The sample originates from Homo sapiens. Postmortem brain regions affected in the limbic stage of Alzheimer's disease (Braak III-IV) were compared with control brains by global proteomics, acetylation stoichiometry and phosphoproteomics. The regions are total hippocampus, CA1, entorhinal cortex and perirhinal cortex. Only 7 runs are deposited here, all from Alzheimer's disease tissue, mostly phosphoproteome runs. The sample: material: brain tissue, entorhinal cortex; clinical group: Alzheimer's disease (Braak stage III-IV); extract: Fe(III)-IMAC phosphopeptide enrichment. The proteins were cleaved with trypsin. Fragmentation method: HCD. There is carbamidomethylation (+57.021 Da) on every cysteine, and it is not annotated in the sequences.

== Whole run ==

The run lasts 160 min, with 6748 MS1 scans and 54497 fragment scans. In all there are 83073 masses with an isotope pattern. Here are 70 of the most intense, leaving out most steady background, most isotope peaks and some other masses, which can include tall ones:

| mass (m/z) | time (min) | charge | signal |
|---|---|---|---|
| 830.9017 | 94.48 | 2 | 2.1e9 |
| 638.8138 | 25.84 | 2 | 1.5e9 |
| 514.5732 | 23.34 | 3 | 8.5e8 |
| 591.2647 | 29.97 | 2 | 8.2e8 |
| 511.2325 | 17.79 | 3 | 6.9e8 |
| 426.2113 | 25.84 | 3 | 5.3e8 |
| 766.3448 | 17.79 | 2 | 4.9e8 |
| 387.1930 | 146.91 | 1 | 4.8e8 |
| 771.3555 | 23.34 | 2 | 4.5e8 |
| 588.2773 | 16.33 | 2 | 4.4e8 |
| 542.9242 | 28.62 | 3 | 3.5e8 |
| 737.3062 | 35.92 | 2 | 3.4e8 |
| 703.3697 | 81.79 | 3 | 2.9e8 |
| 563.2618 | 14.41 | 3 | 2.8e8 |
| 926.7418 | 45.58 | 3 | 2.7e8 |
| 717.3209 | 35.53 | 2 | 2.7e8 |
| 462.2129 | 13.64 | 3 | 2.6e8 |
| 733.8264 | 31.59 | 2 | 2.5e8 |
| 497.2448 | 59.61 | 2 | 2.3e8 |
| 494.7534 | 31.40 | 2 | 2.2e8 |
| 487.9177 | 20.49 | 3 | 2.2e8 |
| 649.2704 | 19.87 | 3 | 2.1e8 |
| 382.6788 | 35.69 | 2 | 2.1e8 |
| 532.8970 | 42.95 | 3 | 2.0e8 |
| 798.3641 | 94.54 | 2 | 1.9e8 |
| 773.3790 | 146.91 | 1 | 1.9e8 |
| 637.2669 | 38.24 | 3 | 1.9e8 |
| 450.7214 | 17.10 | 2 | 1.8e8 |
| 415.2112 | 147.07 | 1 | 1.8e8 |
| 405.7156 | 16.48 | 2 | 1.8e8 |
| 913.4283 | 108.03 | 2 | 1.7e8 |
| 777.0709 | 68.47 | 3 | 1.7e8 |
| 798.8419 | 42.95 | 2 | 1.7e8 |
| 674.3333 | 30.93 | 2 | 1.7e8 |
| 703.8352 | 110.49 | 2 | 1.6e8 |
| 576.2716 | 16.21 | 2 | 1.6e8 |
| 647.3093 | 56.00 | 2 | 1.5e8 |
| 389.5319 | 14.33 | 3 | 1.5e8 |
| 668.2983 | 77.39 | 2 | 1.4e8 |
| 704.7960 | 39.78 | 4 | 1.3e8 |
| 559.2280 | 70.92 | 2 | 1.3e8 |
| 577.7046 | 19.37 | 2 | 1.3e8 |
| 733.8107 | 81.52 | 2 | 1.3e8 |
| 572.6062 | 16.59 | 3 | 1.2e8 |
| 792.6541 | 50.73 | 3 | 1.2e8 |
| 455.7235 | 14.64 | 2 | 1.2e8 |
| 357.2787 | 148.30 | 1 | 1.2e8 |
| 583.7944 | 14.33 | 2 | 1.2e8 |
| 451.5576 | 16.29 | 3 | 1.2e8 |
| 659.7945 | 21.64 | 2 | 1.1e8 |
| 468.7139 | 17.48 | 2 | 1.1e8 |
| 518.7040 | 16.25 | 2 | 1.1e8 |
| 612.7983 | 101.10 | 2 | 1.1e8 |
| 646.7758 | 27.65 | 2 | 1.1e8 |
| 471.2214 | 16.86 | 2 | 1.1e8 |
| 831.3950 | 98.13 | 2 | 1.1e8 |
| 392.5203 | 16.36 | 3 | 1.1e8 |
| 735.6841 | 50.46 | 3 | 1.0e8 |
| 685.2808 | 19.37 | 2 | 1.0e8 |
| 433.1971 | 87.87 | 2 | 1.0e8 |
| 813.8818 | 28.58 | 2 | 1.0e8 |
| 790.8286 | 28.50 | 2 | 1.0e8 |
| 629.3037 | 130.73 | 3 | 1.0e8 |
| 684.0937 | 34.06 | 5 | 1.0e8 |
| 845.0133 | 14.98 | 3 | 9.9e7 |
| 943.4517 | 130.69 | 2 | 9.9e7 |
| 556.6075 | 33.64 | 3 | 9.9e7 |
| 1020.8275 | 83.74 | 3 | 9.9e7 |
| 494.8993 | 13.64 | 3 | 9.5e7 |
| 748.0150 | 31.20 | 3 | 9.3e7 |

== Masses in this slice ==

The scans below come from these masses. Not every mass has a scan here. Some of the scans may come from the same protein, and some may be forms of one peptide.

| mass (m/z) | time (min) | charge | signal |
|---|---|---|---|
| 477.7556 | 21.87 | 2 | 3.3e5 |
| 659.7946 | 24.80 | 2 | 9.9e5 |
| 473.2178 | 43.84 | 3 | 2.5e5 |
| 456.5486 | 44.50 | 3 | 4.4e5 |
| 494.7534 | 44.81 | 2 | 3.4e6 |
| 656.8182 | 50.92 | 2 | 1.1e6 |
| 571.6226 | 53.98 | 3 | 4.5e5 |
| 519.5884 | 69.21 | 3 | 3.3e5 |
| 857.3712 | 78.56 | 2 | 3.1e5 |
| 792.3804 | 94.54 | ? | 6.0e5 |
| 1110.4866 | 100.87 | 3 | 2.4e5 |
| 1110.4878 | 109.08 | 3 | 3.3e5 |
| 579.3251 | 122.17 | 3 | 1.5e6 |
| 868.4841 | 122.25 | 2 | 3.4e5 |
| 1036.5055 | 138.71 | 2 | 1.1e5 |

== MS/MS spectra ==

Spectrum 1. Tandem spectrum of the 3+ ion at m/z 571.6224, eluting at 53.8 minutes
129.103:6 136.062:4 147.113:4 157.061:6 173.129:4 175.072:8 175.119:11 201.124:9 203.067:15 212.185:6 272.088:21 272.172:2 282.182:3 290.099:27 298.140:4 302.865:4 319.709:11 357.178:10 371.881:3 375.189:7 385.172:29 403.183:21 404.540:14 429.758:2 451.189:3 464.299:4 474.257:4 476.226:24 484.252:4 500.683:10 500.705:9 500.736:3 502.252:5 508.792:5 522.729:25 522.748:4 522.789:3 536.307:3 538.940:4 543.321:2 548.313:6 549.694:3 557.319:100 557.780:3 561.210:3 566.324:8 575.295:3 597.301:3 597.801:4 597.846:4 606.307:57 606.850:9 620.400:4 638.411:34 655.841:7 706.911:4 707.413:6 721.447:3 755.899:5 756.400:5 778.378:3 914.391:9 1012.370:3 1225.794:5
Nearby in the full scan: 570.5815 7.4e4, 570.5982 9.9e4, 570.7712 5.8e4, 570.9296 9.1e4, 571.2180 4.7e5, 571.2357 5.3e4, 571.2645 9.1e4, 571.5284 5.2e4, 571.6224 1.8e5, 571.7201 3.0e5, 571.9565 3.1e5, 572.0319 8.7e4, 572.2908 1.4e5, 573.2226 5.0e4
Annotation: 173.129 [int(SL-28)] | 175.072 [a2] | 175.119 [y1] | 201.124 [int(SL)] | 203.067 [b2] | 272.088 [b3-18] | 290.099 [b3] | 319.709 [y5^2] | 375.189 [a4] | 385.172 [b4-18] | 403.183 [b4] | 429.758 [y7-98^2] | 464.299 [int(PPIR)] | 474.257 [a5] | 502.252 [b5] | 508.792 [y9-98^2] | 557.319 [y10-98^2] | 557.780 [y9^2] | 597.301 [y10-18^2] | 597.801 [y10-18^2 isotope] | 606.307 [y10^2] | 606.850 [y11-98^2] | 638.411 [y5] | 655.841 [y11^2] | 706.911 [y13-98^2] | 707.413 [y13-98^2 isotope] | 721.447 [y6-98] | 755.899 [y13^2] | 756.400 [y13^2 isotope]
Possible sequences: {"SDSLVPGTHT[Phospho]PPIRR": 0.98}

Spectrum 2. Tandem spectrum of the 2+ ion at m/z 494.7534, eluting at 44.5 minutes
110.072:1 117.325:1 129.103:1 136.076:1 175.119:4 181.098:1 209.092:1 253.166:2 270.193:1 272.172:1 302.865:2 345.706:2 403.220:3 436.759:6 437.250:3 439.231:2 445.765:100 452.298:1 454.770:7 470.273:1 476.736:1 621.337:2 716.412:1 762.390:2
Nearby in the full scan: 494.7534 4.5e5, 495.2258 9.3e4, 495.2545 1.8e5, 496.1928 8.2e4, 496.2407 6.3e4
Annotation: 136.076 [Y immonium] | 175.119 [y1] | 253.166 [b2-17] | 270.193 [b2] | 439.231 [y3] | 445.765 [p-98^2] | 452.298 [b4-98] | 621.337 [y5-98] | 716.412 [b6-98]
Possible sequences: {"IRLS[Phospho]TYR": 0.90}

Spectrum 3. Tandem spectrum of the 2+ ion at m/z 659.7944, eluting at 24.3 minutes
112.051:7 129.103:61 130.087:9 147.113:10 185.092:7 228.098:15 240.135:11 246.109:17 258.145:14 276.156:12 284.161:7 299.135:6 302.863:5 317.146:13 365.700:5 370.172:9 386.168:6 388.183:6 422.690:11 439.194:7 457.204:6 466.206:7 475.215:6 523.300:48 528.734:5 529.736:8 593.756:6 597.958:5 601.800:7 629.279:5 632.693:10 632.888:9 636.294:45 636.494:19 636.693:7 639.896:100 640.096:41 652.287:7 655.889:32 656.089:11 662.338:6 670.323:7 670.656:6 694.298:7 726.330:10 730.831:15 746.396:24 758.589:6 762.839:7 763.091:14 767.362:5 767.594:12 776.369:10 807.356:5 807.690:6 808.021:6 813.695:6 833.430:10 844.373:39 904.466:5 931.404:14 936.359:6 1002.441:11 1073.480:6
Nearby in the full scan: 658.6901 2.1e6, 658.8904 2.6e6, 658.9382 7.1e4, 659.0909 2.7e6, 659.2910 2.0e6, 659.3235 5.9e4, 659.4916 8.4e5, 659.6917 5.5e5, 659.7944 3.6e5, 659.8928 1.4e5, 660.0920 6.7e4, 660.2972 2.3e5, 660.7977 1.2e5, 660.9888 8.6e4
Annotation: 228.098 [b3-18] | 246.109 [b3] | 299.135 [b4-18] | 317.146 [b4] | 370.172 [b5-18] | 388.183 [b5] | 422.690 [y8^2] | 457.204 [b6-18] | 466.206 [y9^2] | 475.215 [b6] | 523.300 [y5] | 528.734 [y11-17^2] | 746.396 [y8-98] | 833.430 [y9-98] | 844.373 [y8] | 904.466 [y10-98] | 931.404 [y9] | 1002.441 [y10] | 1073.480 [y11]
Possible sequences: {"SSAAASPGS[Phospho]PPPGR": 0.90}

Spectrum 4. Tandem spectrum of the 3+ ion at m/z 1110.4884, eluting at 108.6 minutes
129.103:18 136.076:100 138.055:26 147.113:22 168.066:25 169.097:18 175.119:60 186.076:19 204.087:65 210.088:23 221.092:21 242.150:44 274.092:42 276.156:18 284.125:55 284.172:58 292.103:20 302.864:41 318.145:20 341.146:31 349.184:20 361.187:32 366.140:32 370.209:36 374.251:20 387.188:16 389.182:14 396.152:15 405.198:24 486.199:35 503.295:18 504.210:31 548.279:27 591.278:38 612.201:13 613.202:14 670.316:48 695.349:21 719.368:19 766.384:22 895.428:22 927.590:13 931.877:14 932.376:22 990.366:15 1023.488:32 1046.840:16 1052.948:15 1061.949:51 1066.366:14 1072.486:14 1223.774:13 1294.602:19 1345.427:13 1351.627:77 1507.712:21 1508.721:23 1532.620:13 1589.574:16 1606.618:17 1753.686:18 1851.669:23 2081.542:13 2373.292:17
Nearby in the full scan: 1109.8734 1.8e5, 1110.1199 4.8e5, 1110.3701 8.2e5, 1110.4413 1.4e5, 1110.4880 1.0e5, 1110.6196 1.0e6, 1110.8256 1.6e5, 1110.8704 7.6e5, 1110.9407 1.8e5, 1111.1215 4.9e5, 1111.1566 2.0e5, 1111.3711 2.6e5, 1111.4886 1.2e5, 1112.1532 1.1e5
Annotation: 175.119 [y1] | 349.184 [y3] | 548.279 [y5] | 695.349 [y6] | 766.384 [y7] | 895.428 [y8] | 1023.488 [y9] | 1294.602 [y12] | 1351.627 [y13] | 1507.712 [y15] | 1508.721 [y15 isotope]
Possible sequences: {"S[Phospho]ASACSTPTHTPQDSLTGVGGDVQEAFAQSSR": 0.40, "SAS[Phospho]ACSTPTHTPQDSLTGVGGDVQEAFAQSSR": 0.15, "SASACSTPTHT[Phospho]PQDSLTGVGGDVQEAFAQSSR": 0.10, "SASACST[Phospho]PTHTPQDSLTGVGGDVQEAFAQSSR": 0.10}

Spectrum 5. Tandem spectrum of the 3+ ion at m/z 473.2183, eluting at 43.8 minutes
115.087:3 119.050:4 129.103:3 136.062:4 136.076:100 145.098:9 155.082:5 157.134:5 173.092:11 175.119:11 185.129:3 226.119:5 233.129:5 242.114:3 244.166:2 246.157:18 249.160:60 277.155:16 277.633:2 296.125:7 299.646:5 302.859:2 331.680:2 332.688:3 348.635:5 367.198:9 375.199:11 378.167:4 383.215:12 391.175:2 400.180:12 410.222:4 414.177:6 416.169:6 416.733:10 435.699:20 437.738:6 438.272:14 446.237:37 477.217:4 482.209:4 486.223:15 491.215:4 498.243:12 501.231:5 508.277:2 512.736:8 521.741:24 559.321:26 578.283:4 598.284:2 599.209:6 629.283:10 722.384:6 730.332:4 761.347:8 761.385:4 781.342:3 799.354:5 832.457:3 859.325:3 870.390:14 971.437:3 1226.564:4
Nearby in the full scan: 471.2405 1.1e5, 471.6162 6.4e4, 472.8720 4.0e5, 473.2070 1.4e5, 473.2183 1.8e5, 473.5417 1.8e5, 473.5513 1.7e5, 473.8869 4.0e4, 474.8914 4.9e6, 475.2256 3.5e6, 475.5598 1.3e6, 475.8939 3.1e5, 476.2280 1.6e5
Annotation: 136.076 [Y immonium] | 157.134 [int(LA-28)] | 175.119 [y1] | 185.129 [int(LA)] | 246.157 [y2] | 249.160 [int(YL-28)] | 277.155 [int(YL)] | 299.646 [b6-98^2] | 348.635 [b6^2] | 375.199 [y3] | 400.180 [b4-98] | 410.222 [y7^2] | 446.237 [y4] | 501.231 [b5-98] | 559.321 [y5] | 598.284 [b6-98] | 599.209 [b5] | 722.384 [y6] | 761.347 [b7-98] | 859.325 [b7]
Possible sequences: {"SKS[Phospho]DTPYLAEAR": 0.45, "SKSDT[Phospho]PYLAEAR": 0.25, "S[Phospho]KSDTPYLAEAR": 0.25}

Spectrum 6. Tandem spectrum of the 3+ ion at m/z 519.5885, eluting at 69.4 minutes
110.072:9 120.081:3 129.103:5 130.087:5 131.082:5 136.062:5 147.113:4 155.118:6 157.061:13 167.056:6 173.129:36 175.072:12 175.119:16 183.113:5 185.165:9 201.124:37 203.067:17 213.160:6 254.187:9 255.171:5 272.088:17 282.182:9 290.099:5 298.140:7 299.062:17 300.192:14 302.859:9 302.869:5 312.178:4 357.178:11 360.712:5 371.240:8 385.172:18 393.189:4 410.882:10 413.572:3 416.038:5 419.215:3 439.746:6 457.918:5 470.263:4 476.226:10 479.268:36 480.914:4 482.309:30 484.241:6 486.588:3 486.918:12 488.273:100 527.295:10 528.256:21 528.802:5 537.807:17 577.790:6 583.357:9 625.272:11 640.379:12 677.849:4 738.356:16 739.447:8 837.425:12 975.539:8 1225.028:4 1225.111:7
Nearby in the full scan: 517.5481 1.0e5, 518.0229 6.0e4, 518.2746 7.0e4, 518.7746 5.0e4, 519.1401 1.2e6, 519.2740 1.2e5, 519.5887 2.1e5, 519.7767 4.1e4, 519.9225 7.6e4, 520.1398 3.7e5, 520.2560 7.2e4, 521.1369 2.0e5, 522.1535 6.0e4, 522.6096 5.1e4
Compared with scan 1, this peptide measures about 156.10 Da lighter. The peaks in common include that scan's b2 and y1. Shifted by that mass, divided by the ion's charge: that scan's y5 to 482.309 (y4 here), y13^2 to 677.849 (y12^2 here).
Annotation: 110.072 [H immonium] | 175.072 [a2] | 175.119 [y1] | 185.165 [int(LV-28)] | 203.067 [b2] | 213.160 [int(LV)] | 272.088 [b3-98] | 360.712 [y6^2] | 385.172 [b4-98] | 393.189 [int(PGTH)] | 439.746 [y8^2] | 479.268 [y9-18^2] | 482.309 [y4] | 484.241 [b5-98] | 488.273 [y9^2] | 528.802 [y10-18^2] | 537.807 [y10^2] | 583.357 [y5] | 677.849 [y12^2] | 975.539 [y9]
Possible sequences: {"SDS[Phospho]LVPGTHTPPIR": 0.70, "SDSLVPGT[Phospho]HTPPIR": 0.30}

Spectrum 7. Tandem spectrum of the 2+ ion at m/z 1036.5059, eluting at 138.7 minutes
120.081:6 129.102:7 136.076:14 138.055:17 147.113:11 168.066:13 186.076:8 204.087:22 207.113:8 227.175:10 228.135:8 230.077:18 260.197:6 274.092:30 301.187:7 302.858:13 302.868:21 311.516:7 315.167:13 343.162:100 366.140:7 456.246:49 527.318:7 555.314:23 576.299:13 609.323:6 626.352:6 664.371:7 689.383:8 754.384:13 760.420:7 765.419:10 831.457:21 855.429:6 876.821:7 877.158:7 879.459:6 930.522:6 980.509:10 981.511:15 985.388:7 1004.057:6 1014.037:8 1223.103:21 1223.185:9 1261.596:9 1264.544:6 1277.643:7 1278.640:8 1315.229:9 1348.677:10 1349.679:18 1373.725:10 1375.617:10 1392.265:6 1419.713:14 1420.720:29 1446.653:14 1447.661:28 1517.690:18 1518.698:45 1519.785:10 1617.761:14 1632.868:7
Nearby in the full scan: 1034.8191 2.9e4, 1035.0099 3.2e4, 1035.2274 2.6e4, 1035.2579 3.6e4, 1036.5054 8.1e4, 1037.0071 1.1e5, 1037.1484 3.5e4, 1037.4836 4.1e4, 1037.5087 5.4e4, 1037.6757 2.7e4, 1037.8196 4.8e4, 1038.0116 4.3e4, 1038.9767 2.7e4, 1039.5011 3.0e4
Annotation: 129.102 [y1-18] | 147.113 [y1] | 230.077 [b2] | 315.167 [a3] | 343.162 [b3] | 456.246 [b4] | 527.318 [a5] | 555.314 [b5] | 609.323 [b6-17] | 626.352 [b6] | 664.371 [y6] | 765.419 [y7] | 879.459 [y8] | 980.509 [y9] | 1277.643 [y12-98] | 1278.640 [y12-98 isotope] | 1348.677 [y13-98] | 1375.617 [y12] | 1419.713 [y14-98] | 1446.653 [y13] | 1517.690 [y14]
Possible sequences: {"NDLLVAADS[Phospho]ITNTMSSLVK": 0.95}

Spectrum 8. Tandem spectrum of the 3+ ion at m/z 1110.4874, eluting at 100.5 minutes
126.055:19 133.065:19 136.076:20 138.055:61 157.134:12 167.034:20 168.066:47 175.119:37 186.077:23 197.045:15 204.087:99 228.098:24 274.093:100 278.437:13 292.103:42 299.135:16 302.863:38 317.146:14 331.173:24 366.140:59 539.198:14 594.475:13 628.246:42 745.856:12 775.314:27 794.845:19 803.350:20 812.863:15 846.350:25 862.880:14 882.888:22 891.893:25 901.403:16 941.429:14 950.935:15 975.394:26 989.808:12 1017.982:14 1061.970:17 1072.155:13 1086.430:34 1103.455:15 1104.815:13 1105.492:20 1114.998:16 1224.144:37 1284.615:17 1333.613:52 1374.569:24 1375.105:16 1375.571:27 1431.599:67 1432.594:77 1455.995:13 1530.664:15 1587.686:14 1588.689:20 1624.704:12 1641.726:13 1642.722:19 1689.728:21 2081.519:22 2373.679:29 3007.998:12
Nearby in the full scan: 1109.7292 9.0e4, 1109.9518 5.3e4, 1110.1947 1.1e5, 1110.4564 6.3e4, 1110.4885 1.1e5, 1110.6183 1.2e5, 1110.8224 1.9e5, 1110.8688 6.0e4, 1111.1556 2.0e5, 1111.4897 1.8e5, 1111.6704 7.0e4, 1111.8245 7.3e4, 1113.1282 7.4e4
Annotation: 175.119 [y1] | 228.098 [b3-18] | 299.135 [b4-18] | 317.146 [b4] | 331.173 [y3-98] | 539.198 [y4-18] | 628.246 [y5] | 775.314 [y6] | 846.350 [y7] | 862.880 [b17-18^2] | 891.893 [b18-17^2] | 901.403 [y17^2] | 975.394 [y8] | 1086.430 [y9-17] | 1103.455 [y9] | 1104.815 [p-17^3] | 1105.492 [b23-17^2] | 1114.998 [y21^2] | 1333.613 [y13-98] | 1374.569 [y12] | 1375.105 [y26-17^2] | 1375.571 [y12 isotope] | 1431.599 [y13] | 1432.594 [y13 isotope] | 1530.664 [y14] | 1587.686 [y15] | 1588.689 [y15 isotope] | 1624.704 [b16-17] | 1641.726 [b16] | 1642.722 [b16 isotope]
Possible sequences: {"SASACSTPTHTPQDSLTGVGGDVQEAFAQSS[Phospho]R": 0.55, "SASACSTPTHTPQDSLTGVGGDVQEAFAQS[Phospho]SR": 0.35}

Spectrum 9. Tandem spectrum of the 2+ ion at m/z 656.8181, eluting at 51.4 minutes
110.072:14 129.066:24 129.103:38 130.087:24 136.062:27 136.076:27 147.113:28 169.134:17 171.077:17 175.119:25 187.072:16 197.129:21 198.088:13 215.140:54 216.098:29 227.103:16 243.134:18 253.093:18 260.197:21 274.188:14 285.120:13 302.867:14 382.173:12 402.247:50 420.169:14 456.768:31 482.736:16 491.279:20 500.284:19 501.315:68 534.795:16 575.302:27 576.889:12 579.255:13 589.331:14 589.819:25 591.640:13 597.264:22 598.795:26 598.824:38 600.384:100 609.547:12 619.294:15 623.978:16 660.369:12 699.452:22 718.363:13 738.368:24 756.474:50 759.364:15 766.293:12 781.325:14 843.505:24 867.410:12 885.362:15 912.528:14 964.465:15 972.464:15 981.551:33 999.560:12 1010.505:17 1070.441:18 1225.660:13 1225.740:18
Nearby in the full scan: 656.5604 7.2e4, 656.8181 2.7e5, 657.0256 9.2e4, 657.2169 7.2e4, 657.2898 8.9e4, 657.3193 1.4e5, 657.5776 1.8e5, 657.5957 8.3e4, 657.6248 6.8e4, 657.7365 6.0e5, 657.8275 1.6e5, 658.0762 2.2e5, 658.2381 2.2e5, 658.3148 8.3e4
Annotation: 129.066 [b2] | 175.119 [y1] | 198.088 [b3-18] | 216.098 [b3] | 274.188 [y2] | 285.120 [b4-18] | 402.247 [y3] | 456.768 [y9-98^2] | 500.284 [y10-98^2] | 501.315 [y4] | 600.384 [y5] | 699.452 [y6] | 756.474 [y7] | 843.505 [y8] | 912.528 [y9-98] | 999.560 [y10-98] | 1010.505 [y9]
Possible sequences: {"GASSS[Phospho]SGVVVQVR": 0.95}

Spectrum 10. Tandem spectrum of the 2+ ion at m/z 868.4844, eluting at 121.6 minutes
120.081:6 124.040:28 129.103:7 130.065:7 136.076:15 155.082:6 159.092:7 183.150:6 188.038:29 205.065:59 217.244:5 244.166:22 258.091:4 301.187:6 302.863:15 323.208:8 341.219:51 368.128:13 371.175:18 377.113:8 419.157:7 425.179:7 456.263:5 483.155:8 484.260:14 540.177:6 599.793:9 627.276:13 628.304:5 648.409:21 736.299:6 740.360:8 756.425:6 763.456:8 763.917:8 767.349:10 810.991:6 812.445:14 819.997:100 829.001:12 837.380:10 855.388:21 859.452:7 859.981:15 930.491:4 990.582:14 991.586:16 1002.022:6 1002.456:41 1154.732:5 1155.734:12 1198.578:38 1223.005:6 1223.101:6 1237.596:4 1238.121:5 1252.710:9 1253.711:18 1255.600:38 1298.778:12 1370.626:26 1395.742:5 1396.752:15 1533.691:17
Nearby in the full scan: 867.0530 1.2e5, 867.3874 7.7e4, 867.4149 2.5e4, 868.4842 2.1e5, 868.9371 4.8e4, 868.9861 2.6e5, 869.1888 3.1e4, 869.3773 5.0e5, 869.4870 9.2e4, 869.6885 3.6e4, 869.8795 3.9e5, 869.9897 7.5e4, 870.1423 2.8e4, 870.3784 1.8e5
Annotation: 129.103 [y1-18] | 183.150 [a2] | 244.166 [y2] | 323.208 [y3-18] | 341.219 [y3] | 371.175 [b3] | 456.263 [a4] | 484.260 [b4] | 648.409 [y6] | 990.582 [b9-98] | 991.586 [b9-98 isotope] | 1154.732 [y11-98] | 1252.710 [y11] | 1395.742 [b12]
Possible sequences: {"LPCLPVKLS[Phospho]PPLPPK": 0.90}

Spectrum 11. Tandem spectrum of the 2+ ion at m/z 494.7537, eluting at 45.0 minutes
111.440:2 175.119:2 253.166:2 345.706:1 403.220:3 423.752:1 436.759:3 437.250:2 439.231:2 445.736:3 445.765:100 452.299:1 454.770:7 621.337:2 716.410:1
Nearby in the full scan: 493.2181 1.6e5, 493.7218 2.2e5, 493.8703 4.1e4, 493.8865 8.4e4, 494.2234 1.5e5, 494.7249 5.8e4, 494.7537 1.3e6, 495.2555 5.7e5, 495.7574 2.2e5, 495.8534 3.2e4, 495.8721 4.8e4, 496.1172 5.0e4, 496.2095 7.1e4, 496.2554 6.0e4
Annotation: 175.119 [y1] | 253.166 [b2-17] | 439.231 [y3] | 445.765 [p-98^2] | 452.299 [b4-98] | 621.337 [y5-98] | 716.410 [b6-98]
Possible sequences: {"IRLS[Phospho]TYR": 0.98}

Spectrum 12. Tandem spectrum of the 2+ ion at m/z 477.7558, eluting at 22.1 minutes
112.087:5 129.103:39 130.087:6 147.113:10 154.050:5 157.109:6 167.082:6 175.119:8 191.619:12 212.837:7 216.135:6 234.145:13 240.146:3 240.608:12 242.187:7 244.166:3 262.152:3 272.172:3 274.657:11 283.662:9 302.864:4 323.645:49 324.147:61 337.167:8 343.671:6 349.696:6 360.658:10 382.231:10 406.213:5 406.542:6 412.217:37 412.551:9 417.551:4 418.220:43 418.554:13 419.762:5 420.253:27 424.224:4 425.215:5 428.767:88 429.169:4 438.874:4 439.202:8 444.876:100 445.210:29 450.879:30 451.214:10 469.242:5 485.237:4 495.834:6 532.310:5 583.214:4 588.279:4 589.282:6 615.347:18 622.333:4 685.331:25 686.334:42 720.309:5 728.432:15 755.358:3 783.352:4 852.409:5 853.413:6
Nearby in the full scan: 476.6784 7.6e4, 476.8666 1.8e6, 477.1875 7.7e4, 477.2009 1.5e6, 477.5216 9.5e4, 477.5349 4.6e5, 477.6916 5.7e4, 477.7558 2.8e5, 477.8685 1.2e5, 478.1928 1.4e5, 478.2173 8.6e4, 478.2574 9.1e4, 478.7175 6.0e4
Annotation: 129.103 [y1-18] | 130.087 [y1-17] | 147.113 [y1] | 216.135 [y2-18] | 234.145 [y2] | 242.187 [b2] | 428.767 [p-98^2] | 469.242 [p-17^2] | 532.310 [y5] | 615.347 [y6-98] | 728.432 [y7-98]
Possible sequences: {"KLT[Phospho]NALSK": 0.98}

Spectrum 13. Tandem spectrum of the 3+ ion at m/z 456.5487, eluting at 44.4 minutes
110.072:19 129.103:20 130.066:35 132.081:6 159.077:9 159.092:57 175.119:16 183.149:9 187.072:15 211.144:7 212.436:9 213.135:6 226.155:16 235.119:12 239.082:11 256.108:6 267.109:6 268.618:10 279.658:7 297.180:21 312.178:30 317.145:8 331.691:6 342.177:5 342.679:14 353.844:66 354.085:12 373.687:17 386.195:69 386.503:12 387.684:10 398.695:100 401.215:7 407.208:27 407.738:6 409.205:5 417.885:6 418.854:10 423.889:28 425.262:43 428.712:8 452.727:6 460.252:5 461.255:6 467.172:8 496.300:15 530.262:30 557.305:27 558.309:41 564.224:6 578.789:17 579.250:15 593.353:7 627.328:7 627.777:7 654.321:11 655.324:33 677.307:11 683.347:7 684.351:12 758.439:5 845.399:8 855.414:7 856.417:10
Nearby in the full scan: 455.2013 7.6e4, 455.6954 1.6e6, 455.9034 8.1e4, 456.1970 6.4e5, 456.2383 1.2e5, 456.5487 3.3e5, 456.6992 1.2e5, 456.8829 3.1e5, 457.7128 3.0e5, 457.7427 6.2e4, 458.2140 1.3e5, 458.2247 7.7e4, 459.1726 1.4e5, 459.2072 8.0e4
Annotation: 110.072 [H immonium] | 175.119 [y1] | 183.149 [a2] | 211.144 [b2] | 213.135 [y3^2] | 297.180 [y5^2] | 312.178 [y2] | 331.691 [y6-98^2] | 386.503 [y9^3] | 387.684 [b7-98^2] | 418.854 [y10^3] | 423.889 [p-98^3] | 425.262 [y3] | 496.300 [y4] | 530.262 [y9-98^2] | 578.789 [y10-98^2] | 579.250 [y9^2] | 593.353 [y5] | 627.777 [y10^2] | 677.307 [b6-98] | 845.399 [b8-98]
Possible sequences: {"LPHEMS[Phospho]PALHR": 0.99}

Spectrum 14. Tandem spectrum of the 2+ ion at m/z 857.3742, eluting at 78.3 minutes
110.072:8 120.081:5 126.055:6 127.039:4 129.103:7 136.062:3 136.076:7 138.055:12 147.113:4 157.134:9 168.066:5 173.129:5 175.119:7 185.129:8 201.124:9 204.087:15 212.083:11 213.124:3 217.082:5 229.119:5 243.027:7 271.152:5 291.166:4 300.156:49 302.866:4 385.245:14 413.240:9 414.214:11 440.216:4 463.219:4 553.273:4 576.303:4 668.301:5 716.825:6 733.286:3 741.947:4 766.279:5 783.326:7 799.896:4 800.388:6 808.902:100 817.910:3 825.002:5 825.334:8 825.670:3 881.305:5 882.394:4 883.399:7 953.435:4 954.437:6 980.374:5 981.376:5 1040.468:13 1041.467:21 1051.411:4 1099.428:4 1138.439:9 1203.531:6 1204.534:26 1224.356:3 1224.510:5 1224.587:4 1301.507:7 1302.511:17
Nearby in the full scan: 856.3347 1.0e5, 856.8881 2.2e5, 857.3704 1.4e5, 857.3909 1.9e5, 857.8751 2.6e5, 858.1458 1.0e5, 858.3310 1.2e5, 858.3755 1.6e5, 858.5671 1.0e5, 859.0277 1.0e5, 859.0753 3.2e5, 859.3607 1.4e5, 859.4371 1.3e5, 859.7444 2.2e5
Annotation: 110.072 [H immonium] | 129.103 [y1-18] | 136.076 [Y immonium] | 147.113 [y1] | 157.134 [a2] | 185.129 [b2] | 300.156 [b3] | 385.245 [a4] | 413.240 [b4] | 553.273 [y5-98] | 576.303 [b5] | 668.301 [y6-98] | 766.279 [y6] | 783.326 [y7-98] | 881.305 [y7] | 882.394 [y8-98] | 953.435 [y9-98] | 980.374 [y8] | 981.376 [y8 isotope] | 1040.468 [y10-98] | 1051.411 [y9] | 1138.439 [y10]
Possible sequences: {"ALDIYSAVDDAS[Phospho]HEK": 0.99}

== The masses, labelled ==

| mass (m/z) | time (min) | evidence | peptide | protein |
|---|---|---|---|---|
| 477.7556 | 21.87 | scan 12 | KLT[Phospho]NALSK | DTNA |
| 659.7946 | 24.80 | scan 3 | SSAAASPGS[Phospho]PPPGR | STK32C |
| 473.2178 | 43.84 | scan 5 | SKS[Phospho]DTPYLAEAR (site uncertain) | PHACTR1 |
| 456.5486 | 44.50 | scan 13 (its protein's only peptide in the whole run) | LPHEMS[Phospho]PALHR | RASD2 (rests on one peptide) |
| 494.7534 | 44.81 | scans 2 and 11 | IRLS[Phospho]TYR | DTNA (or a close relative) |
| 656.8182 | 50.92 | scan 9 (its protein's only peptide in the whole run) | GASSS[Phospho]SGVVVQVR | STUM (rests on one peptide) |
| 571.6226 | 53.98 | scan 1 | SDSLVPGTHT[Phospho]PPIRR | PHACTR1 |
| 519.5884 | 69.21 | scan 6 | SDS[Phospho]LVPGTHTPPIR (site uncertain) | PHACTR1 |
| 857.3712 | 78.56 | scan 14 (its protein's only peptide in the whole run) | ALDIYSAVDDAS[Phospho]HEK | CARTPT (rests on one peptide) |
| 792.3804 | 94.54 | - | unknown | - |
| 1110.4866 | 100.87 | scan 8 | SASACSTPTHTPQDSLTGVGGDVQEAFAQSS[Phospho]R (site uncertain) | DTNA |
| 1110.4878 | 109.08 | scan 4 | S[Phospho]ASACSTPTHTPQDSLTGVGGDVQEAFAQSSR (only a guess) | DTNA, if the peptide is right |
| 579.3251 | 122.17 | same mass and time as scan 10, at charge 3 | LPCLPVKLS[Phospho]PPLPPK | PHACTR1 |
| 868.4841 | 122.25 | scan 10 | LPCLPVKLS[Phospho]PPLPPK | PHACTR1 |
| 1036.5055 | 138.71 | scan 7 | NDLLVAADS[Phospho]ITNTMSSLVK | DTNA (or a close relative) |

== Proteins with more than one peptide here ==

- Scans 1, 5, 6 and 10: 4 peptides of Phosphatase and actin regulator 1 (PHACTR1, Q9C0D0). These scans cover residues 65-76, 95-109 and 229-243 of its 580 residues.
- Scans 2, 7, 8, 11 and 12: 4 peptides of Dystrobrevin alpha (DTNA, Q9Y4J8). These scans cover residues 30-36, 298-305, 579-610 and 615-633 of its 743 residues. 2 of the peptides could also come from a close relative. Scan 4 may belong here too.